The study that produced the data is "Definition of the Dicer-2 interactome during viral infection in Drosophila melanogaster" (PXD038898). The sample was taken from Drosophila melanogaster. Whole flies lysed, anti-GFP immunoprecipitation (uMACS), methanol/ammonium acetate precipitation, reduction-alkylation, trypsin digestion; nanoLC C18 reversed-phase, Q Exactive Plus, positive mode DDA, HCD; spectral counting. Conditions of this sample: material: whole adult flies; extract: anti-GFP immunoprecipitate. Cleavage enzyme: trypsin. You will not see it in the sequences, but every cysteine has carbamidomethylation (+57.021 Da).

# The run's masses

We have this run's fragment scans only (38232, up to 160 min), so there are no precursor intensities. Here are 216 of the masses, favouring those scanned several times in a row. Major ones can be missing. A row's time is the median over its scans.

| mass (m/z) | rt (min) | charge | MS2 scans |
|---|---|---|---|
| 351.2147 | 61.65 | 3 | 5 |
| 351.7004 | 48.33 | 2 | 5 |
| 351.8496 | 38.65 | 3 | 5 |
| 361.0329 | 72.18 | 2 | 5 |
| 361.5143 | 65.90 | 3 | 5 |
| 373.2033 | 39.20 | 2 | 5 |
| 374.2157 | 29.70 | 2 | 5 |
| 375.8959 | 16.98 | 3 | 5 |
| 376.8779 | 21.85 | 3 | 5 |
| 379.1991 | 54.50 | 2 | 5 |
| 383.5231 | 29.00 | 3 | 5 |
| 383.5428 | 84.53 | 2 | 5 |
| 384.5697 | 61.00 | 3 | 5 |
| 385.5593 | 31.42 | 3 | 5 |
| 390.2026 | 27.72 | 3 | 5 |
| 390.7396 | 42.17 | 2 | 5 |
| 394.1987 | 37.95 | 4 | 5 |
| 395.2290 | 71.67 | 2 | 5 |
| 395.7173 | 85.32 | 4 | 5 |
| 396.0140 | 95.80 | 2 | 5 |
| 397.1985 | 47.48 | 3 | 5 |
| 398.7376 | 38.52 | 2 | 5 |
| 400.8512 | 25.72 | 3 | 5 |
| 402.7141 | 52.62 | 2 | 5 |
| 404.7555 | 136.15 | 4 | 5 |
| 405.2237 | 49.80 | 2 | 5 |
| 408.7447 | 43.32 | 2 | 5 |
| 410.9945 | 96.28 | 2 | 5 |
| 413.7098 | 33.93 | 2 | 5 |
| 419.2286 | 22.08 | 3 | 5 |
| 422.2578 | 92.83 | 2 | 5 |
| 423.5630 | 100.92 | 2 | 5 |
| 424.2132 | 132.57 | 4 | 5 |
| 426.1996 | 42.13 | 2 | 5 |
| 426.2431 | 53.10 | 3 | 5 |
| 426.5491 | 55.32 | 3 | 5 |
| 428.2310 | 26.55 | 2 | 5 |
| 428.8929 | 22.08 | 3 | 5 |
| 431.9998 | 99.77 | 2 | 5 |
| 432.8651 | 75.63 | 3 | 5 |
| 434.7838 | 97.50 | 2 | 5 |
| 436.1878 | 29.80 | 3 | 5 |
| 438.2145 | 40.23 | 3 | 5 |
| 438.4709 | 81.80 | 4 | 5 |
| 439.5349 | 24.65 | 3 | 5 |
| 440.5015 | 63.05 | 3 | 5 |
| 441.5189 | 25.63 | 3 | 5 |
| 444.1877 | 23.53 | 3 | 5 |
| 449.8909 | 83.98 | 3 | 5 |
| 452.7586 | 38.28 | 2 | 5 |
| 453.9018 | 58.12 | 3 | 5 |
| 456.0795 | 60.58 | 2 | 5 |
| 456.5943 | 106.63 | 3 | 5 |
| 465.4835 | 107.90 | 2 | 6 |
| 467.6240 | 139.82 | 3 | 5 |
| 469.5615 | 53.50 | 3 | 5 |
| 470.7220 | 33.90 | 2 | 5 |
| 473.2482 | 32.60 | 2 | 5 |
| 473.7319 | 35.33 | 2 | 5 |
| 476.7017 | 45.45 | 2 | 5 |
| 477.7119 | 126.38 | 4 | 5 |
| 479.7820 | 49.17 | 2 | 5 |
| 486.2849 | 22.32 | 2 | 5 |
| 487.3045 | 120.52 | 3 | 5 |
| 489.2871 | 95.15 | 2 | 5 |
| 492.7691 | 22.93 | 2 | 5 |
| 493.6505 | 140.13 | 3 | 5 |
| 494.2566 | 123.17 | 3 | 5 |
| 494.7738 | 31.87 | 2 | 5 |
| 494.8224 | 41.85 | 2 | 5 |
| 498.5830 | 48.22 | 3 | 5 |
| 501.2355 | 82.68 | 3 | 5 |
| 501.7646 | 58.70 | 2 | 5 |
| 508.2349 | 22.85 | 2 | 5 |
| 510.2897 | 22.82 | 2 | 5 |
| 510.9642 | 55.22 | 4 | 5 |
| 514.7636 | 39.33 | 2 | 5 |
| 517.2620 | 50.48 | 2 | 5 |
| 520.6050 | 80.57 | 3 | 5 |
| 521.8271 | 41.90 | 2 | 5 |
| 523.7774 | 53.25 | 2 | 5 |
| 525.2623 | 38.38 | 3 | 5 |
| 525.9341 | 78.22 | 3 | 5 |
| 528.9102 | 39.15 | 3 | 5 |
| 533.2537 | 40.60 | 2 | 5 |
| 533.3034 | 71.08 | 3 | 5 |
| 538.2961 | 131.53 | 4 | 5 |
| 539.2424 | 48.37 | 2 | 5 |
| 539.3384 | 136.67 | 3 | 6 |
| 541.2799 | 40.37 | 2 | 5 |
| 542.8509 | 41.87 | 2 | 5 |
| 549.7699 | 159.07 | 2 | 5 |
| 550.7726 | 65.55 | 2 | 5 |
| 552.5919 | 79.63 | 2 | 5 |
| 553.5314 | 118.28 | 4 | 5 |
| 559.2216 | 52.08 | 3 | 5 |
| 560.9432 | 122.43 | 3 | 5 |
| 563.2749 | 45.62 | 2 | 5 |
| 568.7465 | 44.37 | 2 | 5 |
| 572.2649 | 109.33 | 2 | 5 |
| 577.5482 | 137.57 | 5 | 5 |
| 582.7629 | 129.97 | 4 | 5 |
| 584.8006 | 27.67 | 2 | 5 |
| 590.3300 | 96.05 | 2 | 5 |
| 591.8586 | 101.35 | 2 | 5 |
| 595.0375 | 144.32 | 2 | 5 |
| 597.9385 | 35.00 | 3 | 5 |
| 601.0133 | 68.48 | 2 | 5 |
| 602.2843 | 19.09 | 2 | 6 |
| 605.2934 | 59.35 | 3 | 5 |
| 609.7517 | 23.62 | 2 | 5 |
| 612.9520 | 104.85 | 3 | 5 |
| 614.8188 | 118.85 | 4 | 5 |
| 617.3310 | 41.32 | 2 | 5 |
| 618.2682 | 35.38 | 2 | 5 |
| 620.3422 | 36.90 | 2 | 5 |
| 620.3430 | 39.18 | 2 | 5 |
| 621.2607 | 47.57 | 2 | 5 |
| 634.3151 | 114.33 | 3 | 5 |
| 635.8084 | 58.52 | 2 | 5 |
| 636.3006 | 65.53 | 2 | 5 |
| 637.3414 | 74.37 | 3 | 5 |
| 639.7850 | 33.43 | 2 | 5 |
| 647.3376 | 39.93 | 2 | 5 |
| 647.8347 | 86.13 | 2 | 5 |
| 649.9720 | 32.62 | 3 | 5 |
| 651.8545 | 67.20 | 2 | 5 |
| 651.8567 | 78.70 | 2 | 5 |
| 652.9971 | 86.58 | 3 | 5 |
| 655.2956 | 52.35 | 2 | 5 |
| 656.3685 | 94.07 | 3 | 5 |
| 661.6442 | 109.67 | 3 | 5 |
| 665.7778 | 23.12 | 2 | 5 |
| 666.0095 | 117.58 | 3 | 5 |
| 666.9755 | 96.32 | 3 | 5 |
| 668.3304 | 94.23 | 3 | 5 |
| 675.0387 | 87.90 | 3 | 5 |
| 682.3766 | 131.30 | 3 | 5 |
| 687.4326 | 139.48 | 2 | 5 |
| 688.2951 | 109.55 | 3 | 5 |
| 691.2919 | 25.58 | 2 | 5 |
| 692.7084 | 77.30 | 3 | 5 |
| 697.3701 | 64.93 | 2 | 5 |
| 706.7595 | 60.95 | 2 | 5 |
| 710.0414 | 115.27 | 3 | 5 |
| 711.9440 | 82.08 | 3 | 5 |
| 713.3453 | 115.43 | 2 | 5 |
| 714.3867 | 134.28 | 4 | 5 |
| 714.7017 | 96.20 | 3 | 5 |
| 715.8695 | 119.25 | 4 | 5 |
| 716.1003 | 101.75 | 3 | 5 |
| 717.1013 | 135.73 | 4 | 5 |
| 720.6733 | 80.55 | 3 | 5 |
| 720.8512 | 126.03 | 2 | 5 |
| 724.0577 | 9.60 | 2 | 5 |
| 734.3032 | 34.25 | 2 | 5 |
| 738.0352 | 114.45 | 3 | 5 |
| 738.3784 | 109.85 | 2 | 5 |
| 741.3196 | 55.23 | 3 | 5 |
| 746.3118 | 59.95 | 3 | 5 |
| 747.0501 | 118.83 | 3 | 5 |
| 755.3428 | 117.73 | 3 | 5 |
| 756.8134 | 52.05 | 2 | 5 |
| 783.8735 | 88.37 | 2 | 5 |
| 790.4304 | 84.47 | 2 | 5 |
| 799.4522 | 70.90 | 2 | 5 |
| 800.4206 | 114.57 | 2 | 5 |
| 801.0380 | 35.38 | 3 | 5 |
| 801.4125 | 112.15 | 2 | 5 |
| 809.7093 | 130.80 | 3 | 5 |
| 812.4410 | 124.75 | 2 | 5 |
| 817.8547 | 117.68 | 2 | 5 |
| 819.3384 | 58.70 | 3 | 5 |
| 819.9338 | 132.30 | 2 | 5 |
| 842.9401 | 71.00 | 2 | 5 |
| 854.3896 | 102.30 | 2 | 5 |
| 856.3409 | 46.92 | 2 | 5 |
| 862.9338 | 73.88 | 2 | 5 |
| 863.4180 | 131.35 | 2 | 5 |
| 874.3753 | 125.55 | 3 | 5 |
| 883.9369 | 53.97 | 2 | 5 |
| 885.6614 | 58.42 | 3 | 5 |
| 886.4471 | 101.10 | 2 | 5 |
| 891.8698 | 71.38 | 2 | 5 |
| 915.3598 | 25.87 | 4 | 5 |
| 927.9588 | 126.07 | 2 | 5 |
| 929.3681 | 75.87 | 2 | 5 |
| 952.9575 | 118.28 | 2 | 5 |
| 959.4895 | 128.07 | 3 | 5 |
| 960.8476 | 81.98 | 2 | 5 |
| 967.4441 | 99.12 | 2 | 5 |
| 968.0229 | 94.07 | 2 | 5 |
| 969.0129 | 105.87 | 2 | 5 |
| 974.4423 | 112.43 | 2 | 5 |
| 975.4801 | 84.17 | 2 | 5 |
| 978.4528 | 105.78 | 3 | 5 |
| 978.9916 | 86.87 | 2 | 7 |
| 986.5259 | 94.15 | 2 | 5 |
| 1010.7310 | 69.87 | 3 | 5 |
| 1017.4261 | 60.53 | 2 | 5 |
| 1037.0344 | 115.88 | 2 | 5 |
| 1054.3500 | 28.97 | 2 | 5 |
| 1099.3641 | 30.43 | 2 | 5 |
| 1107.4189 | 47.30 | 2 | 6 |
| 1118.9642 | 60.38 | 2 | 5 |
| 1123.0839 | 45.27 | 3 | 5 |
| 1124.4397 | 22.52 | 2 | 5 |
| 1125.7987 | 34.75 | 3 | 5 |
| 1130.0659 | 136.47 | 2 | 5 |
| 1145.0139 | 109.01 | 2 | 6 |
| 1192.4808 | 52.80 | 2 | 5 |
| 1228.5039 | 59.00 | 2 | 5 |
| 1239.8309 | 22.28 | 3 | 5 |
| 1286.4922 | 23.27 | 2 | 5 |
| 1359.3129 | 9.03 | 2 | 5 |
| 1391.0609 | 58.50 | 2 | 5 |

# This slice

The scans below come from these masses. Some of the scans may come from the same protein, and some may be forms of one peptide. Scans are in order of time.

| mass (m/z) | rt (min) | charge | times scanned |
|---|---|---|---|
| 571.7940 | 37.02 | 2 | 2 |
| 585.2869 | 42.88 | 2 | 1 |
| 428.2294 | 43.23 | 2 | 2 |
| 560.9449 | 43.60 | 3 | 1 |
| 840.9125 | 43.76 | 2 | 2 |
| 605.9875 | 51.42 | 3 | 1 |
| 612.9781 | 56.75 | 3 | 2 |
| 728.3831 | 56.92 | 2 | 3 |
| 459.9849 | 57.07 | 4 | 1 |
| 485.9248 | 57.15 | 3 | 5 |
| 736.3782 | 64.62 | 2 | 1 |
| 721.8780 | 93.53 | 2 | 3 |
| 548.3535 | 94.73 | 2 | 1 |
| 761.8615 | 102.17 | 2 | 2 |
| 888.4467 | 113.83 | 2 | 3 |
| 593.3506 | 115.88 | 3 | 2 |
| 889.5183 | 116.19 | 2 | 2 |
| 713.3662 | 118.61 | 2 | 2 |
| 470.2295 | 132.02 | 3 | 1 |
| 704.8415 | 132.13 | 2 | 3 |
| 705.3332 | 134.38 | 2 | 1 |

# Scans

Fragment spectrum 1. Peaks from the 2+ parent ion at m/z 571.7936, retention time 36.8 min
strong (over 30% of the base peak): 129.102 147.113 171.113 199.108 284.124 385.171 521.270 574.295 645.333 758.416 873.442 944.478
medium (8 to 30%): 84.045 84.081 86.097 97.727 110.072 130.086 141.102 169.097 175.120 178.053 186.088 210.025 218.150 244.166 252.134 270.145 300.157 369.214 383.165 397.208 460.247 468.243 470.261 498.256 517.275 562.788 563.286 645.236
Ions assigned: 147.113 (y1), 218.150 (y2), 460.247 (y5), 517.275 (y6), 574.295 (y7), 645.333 (y8), 758.416 (y9), 873.442 (y10), 944.478 (y11), 521.270 (y12²⁺), 199.108 (b2), 270.145 (b3), 385.171 (b4), 498.256 (b5), 129.102 (y1-H2O), 130.086 (y1-NH3), 252.134 (b3-H2O), 171.113 (a2), 470.261 (a5), 562.788 (precursor-H2O²⁺), 563.286 (precursor-NH3²⁺), 141.102 (internal-PA-CO), 169.097 (internal-PA), 186.088 (internal-NA), 284.124 (internal-PAD), 300.157 (internal-ADL), 397.208 (internal-PADL), 468.243 (internal-PADLA), 84.081 (Imm-K-NH3), 86.097 (Imm-L/I)
Plausible peptides:
  TPADLAGGGNAAK, probability 99%
From: AP-3 complex subunit delta (g, P54362)

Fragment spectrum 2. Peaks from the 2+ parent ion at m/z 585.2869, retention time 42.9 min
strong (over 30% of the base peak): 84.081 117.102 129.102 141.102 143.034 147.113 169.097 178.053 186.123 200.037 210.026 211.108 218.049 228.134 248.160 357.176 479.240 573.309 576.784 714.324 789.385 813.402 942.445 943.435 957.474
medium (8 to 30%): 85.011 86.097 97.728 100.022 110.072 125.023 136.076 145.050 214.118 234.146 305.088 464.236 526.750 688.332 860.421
Ions assigned: 147.113 (y1), 248.160 (y2), 464.236 (y4), 714.324 (y6), 813.402 (y7), 942.445 (y8), 228.134 (b2), 357.176 (b3), 129.102 (y1-H2O), 526.750 (y9-H2O²⁺), 211.108 (b2-NH3), 688.332 (b6-H2O), 789.385 (b7-H2O), 576.784 (precursor-NH3²⁺), 84.081 (Imm-K-NH3), 136.076 (Imm-Y)
Plausible peptides:
  VQEVSYTDTK, probability 99%
From: Protein kinase shaggy (sgg, P18431)

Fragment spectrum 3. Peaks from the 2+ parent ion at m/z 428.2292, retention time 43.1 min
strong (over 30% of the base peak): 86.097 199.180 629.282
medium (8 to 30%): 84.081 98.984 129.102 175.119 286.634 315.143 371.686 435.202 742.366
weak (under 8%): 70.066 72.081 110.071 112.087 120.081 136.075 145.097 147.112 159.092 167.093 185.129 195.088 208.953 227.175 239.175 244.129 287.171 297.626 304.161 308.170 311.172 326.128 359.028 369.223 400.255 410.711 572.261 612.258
Ions assigned: 175.119 (y1), 304.161 (y2), 435.202 (y3), 572.261 (y4), 286.634 (y4²⁺), 629.282 (y5), 315.143 (y5²⁺), 742.366 (y6), 371.686 (y6²⁺), 227.175 (b2), 612.258 (y5-NH3), 199.180 (a2), 167.093 (internal-GH-CO), 195.088 (internal-GH), 308.170 (internal-LGH), 326.128 (internal-GHM), 86.097 (Imm-L/I), 110.071 (Imm-H), 112.087 (Imm-R-NH3)
Plausible peptides:
  LLGHMER, probability 99%
From: AP-3 complex subunit delta (g, P54362)

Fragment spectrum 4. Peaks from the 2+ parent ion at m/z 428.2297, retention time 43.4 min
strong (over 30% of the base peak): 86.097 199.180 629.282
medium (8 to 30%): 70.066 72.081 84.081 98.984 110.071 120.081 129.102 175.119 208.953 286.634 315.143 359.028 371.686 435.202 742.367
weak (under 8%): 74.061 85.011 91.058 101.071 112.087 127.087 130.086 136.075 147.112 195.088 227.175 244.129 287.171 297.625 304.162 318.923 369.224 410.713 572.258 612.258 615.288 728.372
Same precursor as scan 3 and at about the same time. The peaks in common include scan 3's y2, y3, y4, y4²⁺, y5, y5²⁺, y6 and y6²⁺.
Ions assigned: 175.119 (y1), 304.162 (y2), 435.202 (y3), 572.258 (y4), 286.634 (y4²⁺), 629.282 (y5), 315.143 (y5²⁺), 742.367 (y6), 371.686 (y6²⁺), 227.175 (b2), 612.258 (y5-NH3), 199.180 (a2), 195.088 (internal-GH), 86.097 (Imm-L/I), 110.071 (Imm-H), 112.087 (Imm-R-NH3)
Plausible peptides:
  LLGHMER, probability 99%
From: AP-3 complex subunit delta (g, P54362)

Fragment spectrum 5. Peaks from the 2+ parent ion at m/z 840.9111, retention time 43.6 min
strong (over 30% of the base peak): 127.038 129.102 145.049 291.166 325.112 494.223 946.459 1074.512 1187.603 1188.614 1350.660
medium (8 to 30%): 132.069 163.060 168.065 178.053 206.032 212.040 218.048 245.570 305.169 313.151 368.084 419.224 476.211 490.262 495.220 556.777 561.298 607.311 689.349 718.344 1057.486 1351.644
Ions assigned: 291.166 (y3), 419.224 (y4), 490.262 (y5), 561.298 (y6), 689.349 (y7), 946.459 (y9), 1074.512 (y10), 1187.603 (y11), 1350.660 (y12), 494.223 (b4), 607.311 (b5), 129.102 (y1-H2O), 1057.486 (y10-NH3), 313.151 (b3-H2O), 476.211 (b4-H2O), 718.344 (b6-NH3), 1188.614 (y11 isotope)
Plausible peptides:
  SDKYLQEQQAAQGSK, probability 99%
From: AP-3 complex subunit delta (g, P54362)

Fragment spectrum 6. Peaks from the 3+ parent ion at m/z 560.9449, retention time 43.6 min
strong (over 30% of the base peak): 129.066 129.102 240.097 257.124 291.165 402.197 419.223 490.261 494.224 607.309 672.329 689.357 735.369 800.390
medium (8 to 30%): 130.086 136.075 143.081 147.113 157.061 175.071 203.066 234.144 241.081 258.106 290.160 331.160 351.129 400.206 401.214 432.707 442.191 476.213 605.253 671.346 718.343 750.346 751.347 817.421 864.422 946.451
The same neutral mass as scan 5, at another charge and at about the same time. Recurring here: that scan's b4, b5, y3, y4, y5, y7 and y9.
Ions assigned: 147.113 (y1), 234.144 (y2), 291.165 (y3), 419.223 (y4), 490.261 (y5), 689.357 (y7), 817.421 (y8), 946.451 (y9), 203.066 (b2), 331.160 (b3), 494.224 (b4), 607.309 (b5), 735.369 (b6), 432.707 (b7²⁺), 129.102 (y1-H2O), 130.086 (y1-NH3), 401.214 (y4-H2O), 402.197 (y4-NH3), 671.346 (y7-H2O), 672.329 (y7-NH3), 800.390 (y8-NH3), 400.206 (y8-H2O²⁺), 476.213 (b4-H2O), 718.343 (b6-NH3), 175.071 (a2), 143.081 (internal-AA), 240.097 (internal-QE-H2O), 257.124 (internal-QQ), 258.106 (internal-QE), 136.075 (Imm-Y)
Plausible peptides:
  SDKYLQEQQAAQGSK, probability 99%
From: AP-3 complex subunit delta (g, P54362)

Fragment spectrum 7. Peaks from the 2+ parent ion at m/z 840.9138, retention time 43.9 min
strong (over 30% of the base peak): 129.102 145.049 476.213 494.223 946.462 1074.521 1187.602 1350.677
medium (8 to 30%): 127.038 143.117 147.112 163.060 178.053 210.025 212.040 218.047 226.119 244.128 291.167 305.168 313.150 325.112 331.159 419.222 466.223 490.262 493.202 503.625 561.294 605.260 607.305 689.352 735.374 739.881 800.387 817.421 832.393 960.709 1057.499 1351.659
The same neutral mass as scan 6, in a different charge state and at about the same time. The peaks in common include scan 6's b6, y1, y3, y4, y5, y7, y8 and y9.
Ions assigned: 147.112 (y1), 291.167 (y3), 419.222 (y4), 490.262 (y5), 561.294 (y6), 689.352 (y7), 817.421 (y8), 946.462 (y9), 1074.521 (y10), 1187.602 (y11), 1350.677 (y12), 739.881 (y13²⁺), 331.159 (b3), 494.223 (b4), 607.305 (b5), 735.374 (b6), 129.102 (y1-H2O), 800.387 (y8-NH3), 1057.499 (y10-NH3), 313.150 (b3-H2O), 476.213 (b4-H2O), 832.393 (precursor-NH3²⁺), 244.128 (internal-DK)
Plausible peptides:
  SDKYLQEQQAAQGSK, probability 99%
From: AP-3 complex subunit delta (g, P54362)

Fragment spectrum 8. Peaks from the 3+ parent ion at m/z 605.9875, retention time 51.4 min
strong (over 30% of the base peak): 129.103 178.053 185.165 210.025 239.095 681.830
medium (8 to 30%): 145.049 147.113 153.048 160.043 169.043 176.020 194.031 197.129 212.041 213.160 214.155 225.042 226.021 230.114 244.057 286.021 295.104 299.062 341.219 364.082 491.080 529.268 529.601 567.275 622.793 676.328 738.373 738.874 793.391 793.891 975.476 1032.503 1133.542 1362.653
Ions assigned: 147.113 (y1), 975.476 (y9), 1032.503 (y10), 1133.542 (y11), 567.275 (y11²⁺), 1362.653 (y13), 681.830 (y13²⁺), 738.373 (y14²⁺), 213.160 (b2), 341.219 (b3), 129.103 (y1-H2O), 622.793 (y12-NH3²⁺), 793.391 (y15-H2O²⁺), 793.891 (y15-NH3²⁺), 185.165 (a2), 738.874 (y14²⁺ isotope)
Plausible peptides:
  LVQITQTGPSSKEDNAK, probability 90%
From: Protein lethal(2)essential for life (l(2)efl, P82147)

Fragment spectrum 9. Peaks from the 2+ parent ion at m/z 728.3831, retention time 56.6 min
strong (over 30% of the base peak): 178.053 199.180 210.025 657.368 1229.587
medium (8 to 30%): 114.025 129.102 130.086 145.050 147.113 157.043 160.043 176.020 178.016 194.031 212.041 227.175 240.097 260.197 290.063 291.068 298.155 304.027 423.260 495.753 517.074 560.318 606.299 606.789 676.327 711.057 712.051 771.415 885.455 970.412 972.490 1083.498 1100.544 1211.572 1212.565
Ions assigned: 147.113 (y1), 260.197 (y2), 423.260 (y3), 560.318 (y4), 657.368 (y5), 771.415 (y6), 885.455 (y7), 972.490 (y8), 1100.544 (y9), 1229.587 (y10), 227.175 (b2), 129.102 (y1-H2O), 130.086 (y1-NH3), 1211.572 (y10-H2O), 1212.565 (y10-NH3), 606.299 (y10-H2O²⁺), 606.789 (y10-NH3²⁺), 199.180 (a2)
Plausible peptides:
  LIEQSNNPHYLK, probability 99%
From: AP-3 complex subunit delta (g, P54362)

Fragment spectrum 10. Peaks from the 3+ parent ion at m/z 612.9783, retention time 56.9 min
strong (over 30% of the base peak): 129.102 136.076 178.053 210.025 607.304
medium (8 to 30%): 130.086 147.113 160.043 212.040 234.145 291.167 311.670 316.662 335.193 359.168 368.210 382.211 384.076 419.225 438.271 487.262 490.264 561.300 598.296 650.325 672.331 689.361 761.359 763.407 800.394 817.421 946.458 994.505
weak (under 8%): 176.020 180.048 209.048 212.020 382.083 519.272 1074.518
Compared with scan 7, this peptide measures about 156.10 Da heavier. Shared peaks include scan 7's y3, y4, y5, y6, y7, y8, y9 and y10. Moved by the same mass: that scan's b3 to 487.262 (b4 here), b4 to 650.325 (b5 here), b5 to 763.407 (b6 here).
Ions assigned: 147.113 (y1), 234.145 (y2), 291.167 (y3), 419.225 (y4), 490.264 (y5), 561.300 (y6), 689.361 (y7), 817.421 (y8), 946.458 (y9), 1074.518 (y10), 359.168 (b3), 487.262 (b4), 650.325 (b5), 763.407 (b6), 382.211 (b6²⁺), 129.102 (y1-H2O), 130.086 (y1-NH3), 672.331 (y7-NH3), 800.394 (y8-NH3), 316.662 (b5-H2O²⁺), 607.304 (precursor-NH3³⁺), 136.076 (Imm-Y)
Plausible peptides:
  RSDKYLQEQQAAQGSK, probability 99%
From: AP-3 complex subunit delta (g, P54362)

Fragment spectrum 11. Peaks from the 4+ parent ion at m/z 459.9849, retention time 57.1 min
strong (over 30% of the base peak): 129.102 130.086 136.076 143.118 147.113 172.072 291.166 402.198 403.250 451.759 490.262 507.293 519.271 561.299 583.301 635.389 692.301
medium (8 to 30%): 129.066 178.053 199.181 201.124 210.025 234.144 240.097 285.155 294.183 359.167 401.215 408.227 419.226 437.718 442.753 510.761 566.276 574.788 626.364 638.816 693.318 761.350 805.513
The same neutral mass as scan 10, at another charge and at about the same time. Recurring here: that scan's b3, y1, y2, y3, y4, y5 and y6.
Ions assigned: 147.113 (y1), 234.144 (y2), 291.166 (y3), 419.226 (y4), 490.262 (y5), 561.299 (y6), 359.167 (b3), 510.761 (b8²⁺), 574.788 (b9²⁺), 638.816 (b10²⁺), 129.102 (y1-H2O), 130.086 (y1-NH3), 401.215 (y4-H2O), 402.198 (y4-NH3), 566.276 (b9-NH3²⁺), 136.076 (Imm-Y)
Plausible peptides:
  RSDKYLQEQQAAQGSK, probability 99%
From: AP-3 complex subunit delta (g, P54362)

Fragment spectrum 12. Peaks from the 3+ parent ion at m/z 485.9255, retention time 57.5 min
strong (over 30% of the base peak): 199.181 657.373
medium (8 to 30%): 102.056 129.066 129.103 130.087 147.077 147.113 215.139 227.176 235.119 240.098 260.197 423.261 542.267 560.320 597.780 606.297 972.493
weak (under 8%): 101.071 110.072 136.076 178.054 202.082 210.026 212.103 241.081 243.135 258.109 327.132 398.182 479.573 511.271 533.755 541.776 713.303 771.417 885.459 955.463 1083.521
The same neutral mass as scan 9, at another charge. Shared peaks include scan 9's y1, y2, y3, y4, y5, y6, y7 and y8.
Ions assigned: 147.113 (y1), 260.197 (y2), 423.261 (y3), 560.320 (y4), 657.373 (y5), 771.417 (y6), 885.459 (y7), 972.493 (y8), 227.176 (b2), 129.103 (y1-H2O), 130.087 (y1-NH3), 955.463 (y8-NH3), 1083.521 (y9-NH3), 541.776 (y9-H2O²⁺), 542.267 (y9-NH3²⁺), 606.297 (y10-H2O²⁺), 199.181 (a2), 202.082 (internal-SN), 212.103 (internal-NP), 215.139 (internal-IE-CO), 235.119 (internal-PH), 240.098 (internal-EQ-H2O), 243.135 (internal-IE), 258.109 (internal-EQ), 398.182 (internal-PHY), 511.271 (internal-PHYL), 101.071 (Imm-Q), 102.056 (Imm-E), 110.072 (Imm-H), 136.076 (Imm-Y)
Plausible peptides:
  LIEQSNNPHYLK, probability 99%
From: AP-3 complex subunit delta (g, P54362)

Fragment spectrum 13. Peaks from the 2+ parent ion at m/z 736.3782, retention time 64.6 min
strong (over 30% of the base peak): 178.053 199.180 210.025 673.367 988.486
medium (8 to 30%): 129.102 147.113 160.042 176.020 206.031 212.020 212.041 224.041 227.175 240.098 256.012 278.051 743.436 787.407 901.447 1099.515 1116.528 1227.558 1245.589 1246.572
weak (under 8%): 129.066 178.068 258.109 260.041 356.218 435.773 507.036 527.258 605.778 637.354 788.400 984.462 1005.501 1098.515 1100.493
Compared with scan 12, this peptide measures about 15.99 Da heavier. Shared peaks include that scan's b2 and y1. Shifted by that mass: that scan's y5 to 673.367, y6 to 787.407, y7 to 901.447, y8 to 988.486.
Ions assigned: 147.113 (y1), 673.367 (y5), 787.407 (y6), 901.447 (y7), 988.486 (y8), 1116.528 (y9), 1245.589 (y10), 227.175 (b2), 356.218 (b3), 129.102 (y1-H2O), 1098.515 (y9-H2O), 1099.515 (y9-NH3), 1227.558 (y10-H2O), 199.180 (a2), 240.098 (internal-EQ-H2O), 258.109 (internal-EQ), 527.258 (internal-PH[Oxidation]YL)
Plausible peptides:
  LIEQSNNPH[Oxidation]YLK, probability 50%
  LIEQSNNP[Oxidation]HYLK, probability 20%
The doubt is over which residue is modified.
From: AP-3 complex subunit delta (g, P54362), if the peptide is right

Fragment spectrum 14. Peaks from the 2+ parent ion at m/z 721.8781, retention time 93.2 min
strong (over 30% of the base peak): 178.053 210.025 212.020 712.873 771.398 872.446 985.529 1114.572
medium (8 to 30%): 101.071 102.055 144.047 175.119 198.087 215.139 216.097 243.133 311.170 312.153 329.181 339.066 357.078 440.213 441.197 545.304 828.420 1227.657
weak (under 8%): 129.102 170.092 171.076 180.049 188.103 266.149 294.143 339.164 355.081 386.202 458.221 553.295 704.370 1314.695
Ions assigned: 175.119 (y1), 545.304 (y4), 771.398 (y6), 386.202 (y6²⁺), 872.446 (y7), 985.529 (y8), 1114.572 (y9), 1227.657 (y10), 1314.695 (y11), 216.097 (b2), 329.181 (b3), 458.221 (b4), 198.087 (b2-H2O), 311.170 (b3-H2O), 312.153 (b3-NH3), 440.213 (b4-H2O), 441.197 (b4-NH3), 553.295 (b5-H2O), 101.071 (a1), 188.103 (a2), 712.873 (precursor-H2O²⁺), 215.139 (internal-LT), 243.133 (internal-LE), 102.055 (Imm-E)
Plausible peptides:
  QSLELTPEQLER, probability 99%
From: AP-3 complex subunit delta (g, P54362)

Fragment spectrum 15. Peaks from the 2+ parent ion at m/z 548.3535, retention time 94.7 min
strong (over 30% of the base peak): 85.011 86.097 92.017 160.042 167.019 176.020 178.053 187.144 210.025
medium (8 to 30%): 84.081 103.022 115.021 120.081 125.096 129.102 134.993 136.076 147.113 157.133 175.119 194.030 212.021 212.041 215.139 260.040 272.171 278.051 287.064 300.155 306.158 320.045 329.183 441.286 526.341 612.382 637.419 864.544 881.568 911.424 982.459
Ions assigned: 175.119 (y1), 272.171 (y2), 881.568 (y7), 441.286 (y7²⁺), 215.139 (b2), 329.183 (b3), 637.419 (y5-NH3), 864.544 (y7-NH3), 187.144 (a2), 86.097 (Imm-L/I)
Plausible peptides:
  TLNILLRPR, probability 99%
From: AP-3 complex subunit delta (g, P54362)

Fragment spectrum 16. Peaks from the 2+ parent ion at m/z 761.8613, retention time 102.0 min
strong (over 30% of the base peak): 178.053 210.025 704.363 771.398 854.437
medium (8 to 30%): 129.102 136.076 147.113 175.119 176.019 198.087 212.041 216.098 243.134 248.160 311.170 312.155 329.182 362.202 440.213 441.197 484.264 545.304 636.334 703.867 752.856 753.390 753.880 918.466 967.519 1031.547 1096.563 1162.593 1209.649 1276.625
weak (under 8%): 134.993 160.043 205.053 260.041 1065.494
Relative to scan 14, this peptide measures about 79.97 Da heavier. The peaks in common include scan 14's b2, b3, y1, y4 and y6. Shifted by that mass: scan 14's y8 to 1065.494.
Ions assigned: 175.119 (y1), 545.304 (y4), 771.398 (y6), 1065.494 (y8), 216.098 (b2), 329.182 (b3), 753.390 (y6-H2O), 854.437 (y7-H3PO4), 967.519 (y8-H3PO4), 484.264 (y8-H3PO4²⁺), 1096.563 (y9-H3PO4), 1209.649 (y10-H3PO4), 198.087 (b2-H2O), 311.170 (b3-H2O), 312.155 (b3-NH3), 440.213 (b4-H2O), 441.197 (b4-NH3), 752.856 (precursor-H2O²⁺), 243.134 (internal-LE)
Plausible peptides:
  QSLELT[Phospho]PEQLER, probability 99%
From: AP-3 complex subunit delta (g, P54362)

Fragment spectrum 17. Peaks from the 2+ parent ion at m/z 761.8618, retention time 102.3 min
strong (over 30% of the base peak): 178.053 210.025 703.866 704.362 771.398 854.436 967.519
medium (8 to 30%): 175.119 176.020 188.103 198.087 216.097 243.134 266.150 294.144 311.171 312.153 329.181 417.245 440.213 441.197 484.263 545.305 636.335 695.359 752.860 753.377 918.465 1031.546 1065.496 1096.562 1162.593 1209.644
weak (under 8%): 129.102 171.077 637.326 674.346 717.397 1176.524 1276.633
The same precursor as scan 16 and at about the same time. Recurring here: scan 16's b2, b3, y1, y4, y6 and y8.
Ions assigned: 175.119 (y1), 417.245 (y3), 545.305 (y4), 674.346 (y5), 771.398 (y6), 1065.496 (y8), 216.097 (b2), 329.181 (b3), 854.436 (y7-H3PO4), 967.519 (y8-H3PO4), 484.263 (y8-H3PO4²⁺), 1096.562 (y9-H3PO4), 1176.524 (y9-H2O), 1209.644 (y10-H3PO4), 198.087 (b2-H2O), 311.171 (b3-H2O), 312.153 (b3-NH3), 440.213 (b4-H2O), 441.197 (b4-NH3), 188.103 (a2), 752.860 (precursor-H2O²⁺), 243.134 (internal-LE)
Plausible peptides:
  QSLELT[Phospho]PEQLER, probability 99%
From: AP-3 complex subunit delta (g, P54362)

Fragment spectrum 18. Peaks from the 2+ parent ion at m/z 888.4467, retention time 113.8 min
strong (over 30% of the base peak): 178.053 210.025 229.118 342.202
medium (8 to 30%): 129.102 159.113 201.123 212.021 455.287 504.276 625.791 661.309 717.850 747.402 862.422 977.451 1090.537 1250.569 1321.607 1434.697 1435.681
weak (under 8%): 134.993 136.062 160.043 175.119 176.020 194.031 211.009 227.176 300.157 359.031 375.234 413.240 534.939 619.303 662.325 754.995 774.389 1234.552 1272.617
Ions assigned: 175.119 (y1), 375.234 (y3), 504.276 (y4), 619.303 (y5), 747.402 (y6), 862.422 (y7), 977.451 (y8), 1090.537 (y9), 1250.569 (y10), 625.791 (y10²⁺), 1321.607 (y11), 661.309 (y11²⁺), 1434.697 (y12), 717.850 (y12²⁺), 774.389 (y13²⁺), 229.118 (b2), 342.202 (b3), 455.287 (b4), 1272.617 (b11), 201.123 (a2), 227.176 (internal-LI)
Plausible peptides:
  DLILACLDDKDESIR, probability 99%
From: AP-3 complex subunit delta (g, P54362)

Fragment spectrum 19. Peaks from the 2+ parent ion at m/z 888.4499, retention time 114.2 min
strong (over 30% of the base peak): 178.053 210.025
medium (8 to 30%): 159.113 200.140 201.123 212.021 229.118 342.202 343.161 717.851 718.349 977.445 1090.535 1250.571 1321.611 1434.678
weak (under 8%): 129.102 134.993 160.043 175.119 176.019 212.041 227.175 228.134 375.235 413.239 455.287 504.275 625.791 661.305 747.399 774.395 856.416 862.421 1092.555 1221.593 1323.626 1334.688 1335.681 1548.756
The same precursor as scan 18 and at about the same time. Shared peaks include scan 18's y9, y10, y10²⁺, y11, y11²⁺, y12, y12²⁺ and y13²⁺.
Ions assigned: 175.119 (y1), 375.235 (y3), 504.275 (y4), 747.399 (y6), 862.421 (y7), 977.445 (y8), 1090.535 (y9), 1250.571 (y10), 625.791 (y10²⁺), 1321.611 (y11), 661.305 (y11²⁺), 1434.678 (y12), 717.851 (y12²⁺), 774.395 (y13²⁺), 229.118 (b2), 342.202 (b3), 455.287 (b4), 201.123 (a2), 227.175 (internal-LI), 718.349 (y12²⁺ isotope)
Plausible peptides:
  DLILACLDDKDESIR, probability 99%
From: AP-3 complex subunit delta (g, P54362)

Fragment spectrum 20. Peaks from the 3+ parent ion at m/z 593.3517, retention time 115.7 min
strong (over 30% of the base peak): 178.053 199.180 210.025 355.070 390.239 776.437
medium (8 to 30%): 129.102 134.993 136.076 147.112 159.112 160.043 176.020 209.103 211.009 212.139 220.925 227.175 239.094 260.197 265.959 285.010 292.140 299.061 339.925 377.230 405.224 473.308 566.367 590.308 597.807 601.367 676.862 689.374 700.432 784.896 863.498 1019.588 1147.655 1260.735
Ions assigned: 147.112 (y1), 260.197 (y2), 473.308 (y4), 601.367 (y5), 700.432 (y6), 863.498 (y7), 1019.588 (y9), 1147.655 (y10), 1260.735 (y11), 776.437 (y14²⁺), 227.175 (b2), 129.102 (y1-H2O), 199.180 (a2), 292.140 (internal-PGH), 405.224 (internal-LPGH), 590.308 (internal-PGHIQG), 136.076 (Imm-Y)
Plausible peptides:
  LLPGHIQGVYVQNVIK, probability 99%
From: AP-3 complex subunit delta (g, P54362)

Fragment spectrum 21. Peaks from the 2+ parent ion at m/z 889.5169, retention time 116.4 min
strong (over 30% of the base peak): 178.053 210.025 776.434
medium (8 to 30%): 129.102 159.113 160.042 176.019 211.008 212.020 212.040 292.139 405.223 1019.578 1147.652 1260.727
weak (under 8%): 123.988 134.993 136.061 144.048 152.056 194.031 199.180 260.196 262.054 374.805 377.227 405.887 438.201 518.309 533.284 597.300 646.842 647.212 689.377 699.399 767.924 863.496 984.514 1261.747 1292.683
The same neutral mass as scan 20, in a different charge state. Recurring here: scan 20's y2, y7, y9, y10, y11 and y14²⁺.
Ions assigned: 260.196 (y2), 863.496 (y7), 1019.578 (y9), 1147.652 (y10), 1260.727 (y11), 699.399 (y12²⁺), 776.434 (y14²⁺), 518.309 (b5), 129.102 (y1-H2O), 767.924 (y14-NH3²⁺), 199.180 (a2), 292.139 (internal-PGH), 405.223 (internal-LPGH), 533.284 (internal-PGHIQ)
Plausible peptides:
  LLPGHIQGVYVQNVIK, probability 90%
From: AP-3 complex subunit delta (g, P54362)

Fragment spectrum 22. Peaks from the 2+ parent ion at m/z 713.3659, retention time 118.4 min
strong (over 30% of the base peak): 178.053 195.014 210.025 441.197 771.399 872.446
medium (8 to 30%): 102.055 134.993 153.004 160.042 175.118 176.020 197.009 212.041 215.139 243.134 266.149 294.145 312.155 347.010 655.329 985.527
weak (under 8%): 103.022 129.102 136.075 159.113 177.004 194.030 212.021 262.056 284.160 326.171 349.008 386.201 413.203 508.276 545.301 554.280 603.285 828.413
Against scan 14, this peptide measures about 17.02 Da lighter. The peaks in common include scan 14's y1, y4, y6, y6²⁺, y7 and y8. Shifted by that mass: scan 14's b3 to 312.155, b4 to 441.197.
Ions assigned: 175.118 (y1), 545.301 (y4), 771.399 (y6), 386.201 (y6²⁺), 872.446 (y7), 985.527 (y8), 312.155 (b3), 441.197 (b4), 554.280 (b5), 655.329 (b6), 294.145 (b3-H2O), 284.160 (a3), 413.203 (a4), 215.139 (internal-LT), 243.134 (internal-LE), 102.055 (Imm-E)
Plausible peptides:
  [Gln->pyro-Glu]-QSLELTPEQLER, probability 99%
From: AP-3 complex subunit delta (g, P54362)

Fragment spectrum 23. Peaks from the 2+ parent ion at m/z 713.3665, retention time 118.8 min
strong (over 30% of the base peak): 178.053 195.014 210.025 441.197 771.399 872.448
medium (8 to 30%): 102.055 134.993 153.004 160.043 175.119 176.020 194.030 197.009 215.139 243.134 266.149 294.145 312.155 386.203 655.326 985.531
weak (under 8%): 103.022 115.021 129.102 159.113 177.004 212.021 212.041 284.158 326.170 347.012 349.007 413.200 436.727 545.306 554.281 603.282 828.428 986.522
The same precursor as scan 22 and at about the same time. Shared peaks include scan 22's b5, b6, y1, y4, y6, y6²⁺, y7 and y8.
Ions assigned: 175.119 (y1), 545.306 (y4), 771.399 (y6), 386.203 (y6²⁺), 872.448 (y7), 436.727 (y7²⁺), 985.531 (y8), 312.155 (b3), 441.197 (b4), 554.281 (b5), 655.326 (b6), 294.145 (b3-H2O), 284.158 (a3), 413.200 (a4), 215.139 (internal-LT), 243.134 (internal-LE), 102.055 (Imm-E)
Plausible peptides:
  [Gln->pyro-Glu]-QSLELTPEQLER, probability 99%
From: AP-3 complex subunit delta (g, P54362)

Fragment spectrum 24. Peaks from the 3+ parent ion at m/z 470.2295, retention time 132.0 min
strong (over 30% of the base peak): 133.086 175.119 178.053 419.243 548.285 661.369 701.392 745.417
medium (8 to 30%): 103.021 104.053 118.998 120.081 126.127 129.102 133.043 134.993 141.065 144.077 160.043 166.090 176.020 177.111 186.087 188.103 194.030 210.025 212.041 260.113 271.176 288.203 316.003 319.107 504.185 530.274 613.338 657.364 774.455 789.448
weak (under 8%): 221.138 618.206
Ions assigned: 175.119 (y1), 288.203 (y2), 419.243 (y3), 548.285 (y4), 661.369 (y5), 774.455 (y6), 186.087 (b2), 504.185 (b5), 271.176 (y2-NH3), 530.274 (y4-H2O), 618.206 (b6-NH3), 319.107 (internal-SAC), 104.053 (Imm-M), 133.043 (Imm-C(cam))
Plausible peptides:
  ANSACMLIEMLR, probability 99%
From: AP-3 complex subunit delta (g, P54362)

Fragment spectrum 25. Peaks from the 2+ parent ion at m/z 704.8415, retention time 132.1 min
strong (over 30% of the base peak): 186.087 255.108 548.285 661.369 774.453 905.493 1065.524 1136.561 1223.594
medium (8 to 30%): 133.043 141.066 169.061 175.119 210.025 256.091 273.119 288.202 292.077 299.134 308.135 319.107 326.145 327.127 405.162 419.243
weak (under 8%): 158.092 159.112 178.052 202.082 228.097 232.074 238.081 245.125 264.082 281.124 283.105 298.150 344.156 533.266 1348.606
Same neutral mass as scan 24, at another charge and at about the same time. The peaks in common include scan 24's b2, y1, y2, y3, y4, y5 and y6.
Ions assigned: 175.119 (y1), 288.202 (y2), 419.243 (y3), 548.285 (y4), 661.369 (y5), 774.453 (y6), 905.493 (y7), 1065.524 (y8), 533.266 (y8²⁺), 1136.561 (y9), 1223.594 (y10), 186.087 (b2), 273.119 (b3), 344.156 (b4), 169.061 (b2-NH3), 255.108 (b3-H2O), 256.091 (b3-NH3), 326.145 (b4-H2O), 327.127 (b4-NH3), 158.092 (a2), 245.125 (a3), 202.082 (internal-NS), 232.074 (internal-AC), 264.082 (internal-CM-CO), 292.077 (internal-CM), 319.107 (internal-SAC), 405.162 (internal-CML), 133.043 (Imm-C(cam))
Plausible peptides:
  ANSACMLIEMLR, probability 99%
From: AP-3 complex subunit delta (g, P54362)

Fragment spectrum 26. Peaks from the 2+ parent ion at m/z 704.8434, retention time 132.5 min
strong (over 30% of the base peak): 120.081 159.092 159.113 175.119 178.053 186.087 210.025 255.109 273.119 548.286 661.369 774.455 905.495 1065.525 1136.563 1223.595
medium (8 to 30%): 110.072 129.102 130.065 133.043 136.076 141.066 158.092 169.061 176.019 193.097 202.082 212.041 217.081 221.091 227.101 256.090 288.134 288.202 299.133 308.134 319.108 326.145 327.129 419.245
The same precursor as scan 25 and at about the same time. Shared peaks include scan 25's y3, y4, y5, y6, y7, y8, y9 and y10.
Ions assigned: 175.119 (y1), 288.202 (y2), 419.245 (y3), 548.286 (y4), 661.369 (y5), 774.455 (y6), 905.495 (y7), 1065.525 (y8), 1136.563 (y9), 1223.595 (y10), 186.087 (b2), 273.119 (b3), 169.061 (b2-NH3), 255.109 (b3-H2O), 256.090 (b3-NH3), 326.145 (b4-H2O), 327.129 (b4-NH3), 158.092 (a2), 202.082 (internal-NS), 319.108 (internal-SAC), 133.043 (Imm-C(cam))
Plausible peptides:
  ANSACMLIEMLR, probability 99%
From: AP-3 complex subunit delta (g, P54362)

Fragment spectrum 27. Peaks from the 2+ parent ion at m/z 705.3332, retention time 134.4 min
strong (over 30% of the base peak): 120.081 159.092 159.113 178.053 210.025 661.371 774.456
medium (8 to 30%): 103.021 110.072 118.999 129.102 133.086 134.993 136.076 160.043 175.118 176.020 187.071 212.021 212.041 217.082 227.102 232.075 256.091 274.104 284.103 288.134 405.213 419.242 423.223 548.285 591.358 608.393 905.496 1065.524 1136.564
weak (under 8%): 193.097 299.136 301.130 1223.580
Relative to scan 26, this peptide measures about 0.98 Da heavier. Shared peaks include scan 26's y1, y3, y4, y5, y6, y7, y8 and y9. Shifted by that mass: scan 26's b2 to 187.071, b3 to 274.104.
Ions assigned: 175.118 (y1), 419.242 (y3), 548.285 (y4), 661.371 (y5), 774.456 (y6), 905.496 (y7), 1065.524 (y8), 1136.564 (y9), 187.071 (b2), 274.104 (b3), 256.091 (b3-H2O)
Plausible peptides:
  AN[Deamidated]SACMLIEMLR, probability 98%
From: AP-3 complex subunit delta (g, P54362)

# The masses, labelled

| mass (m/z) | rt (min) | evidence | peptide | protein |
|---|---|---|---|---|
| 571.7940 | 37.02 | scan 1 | TPADLAGGGNAAK | g |
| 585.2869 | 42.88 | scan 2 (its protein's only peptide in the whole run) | VQEVSYTDTK | sgg (rests on one peptide) |
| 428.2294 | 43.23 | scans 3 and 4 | LLGHMER | g |
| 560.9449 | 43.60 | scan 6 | SDKYLQEQQAAQGSK | g |
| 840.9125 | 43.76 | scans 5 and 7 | SDKYLQEQQAAQGSK | g |
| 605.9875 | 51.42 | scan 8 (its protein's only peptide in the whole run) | LVQITQTGPSSKEDNAK | l(2)efl (rests on one peptide) |
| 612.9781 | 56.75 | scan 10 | RSDKYLQEQQAAQGSK | g |
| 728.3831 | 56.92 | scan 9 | LIEQSNNPHYLK | g |
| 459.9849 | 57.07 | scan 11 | RSDKYLQEQQAAQGSK | g |
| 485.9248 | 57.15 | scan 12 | LIEQSNNPHYLK | g |
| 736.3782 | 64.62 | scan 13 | LIEQSNNPH[Oxidation]YLK (uncertain) | g, if the peptide is right |
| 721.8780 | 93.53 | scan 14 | QSLELTPEQLER | g |
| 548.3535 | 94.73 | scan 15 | TLNILLRPR | g |
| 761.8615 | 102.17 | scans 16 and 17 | QSLELT[Phospho]PEQLER | g |
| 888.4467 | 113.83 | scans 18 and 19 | DLILACLDDKDESIR | g |
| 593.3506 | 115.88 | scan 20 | LLPGHIQGVYVQNVIK | g |
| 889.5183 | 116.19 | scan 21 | LLPGHIQGVYVQNVIK | g |
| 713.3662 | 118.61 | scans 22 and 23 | [Gln->pyro-Glu]-QSLELTPEQLER | g |
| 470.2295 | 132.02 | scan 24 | ANSACMLIEMLR | g |
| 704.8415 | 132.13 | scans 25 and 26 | ANSACMLIEMLR | g |
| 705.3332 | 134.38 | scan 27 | AN[Deamidated]SACMLIEMLR | g |

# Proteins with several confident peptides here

- Scans 1, 3, 4, 5, 6, 7, 9, 10, 11, 12, 14, 15, 16, 17, 18, 19, 20, 21, 22, 23, 24, 25, 26 and 27: 10 peptides of AP-3 complex subunit delta (g, P54362). These scans cover residues 344-358, 381-387, 501-525, 569-580, 682-693, 699-710, 752-767 and 865-877 of its 1034 residues. Scan 13 may belong here too.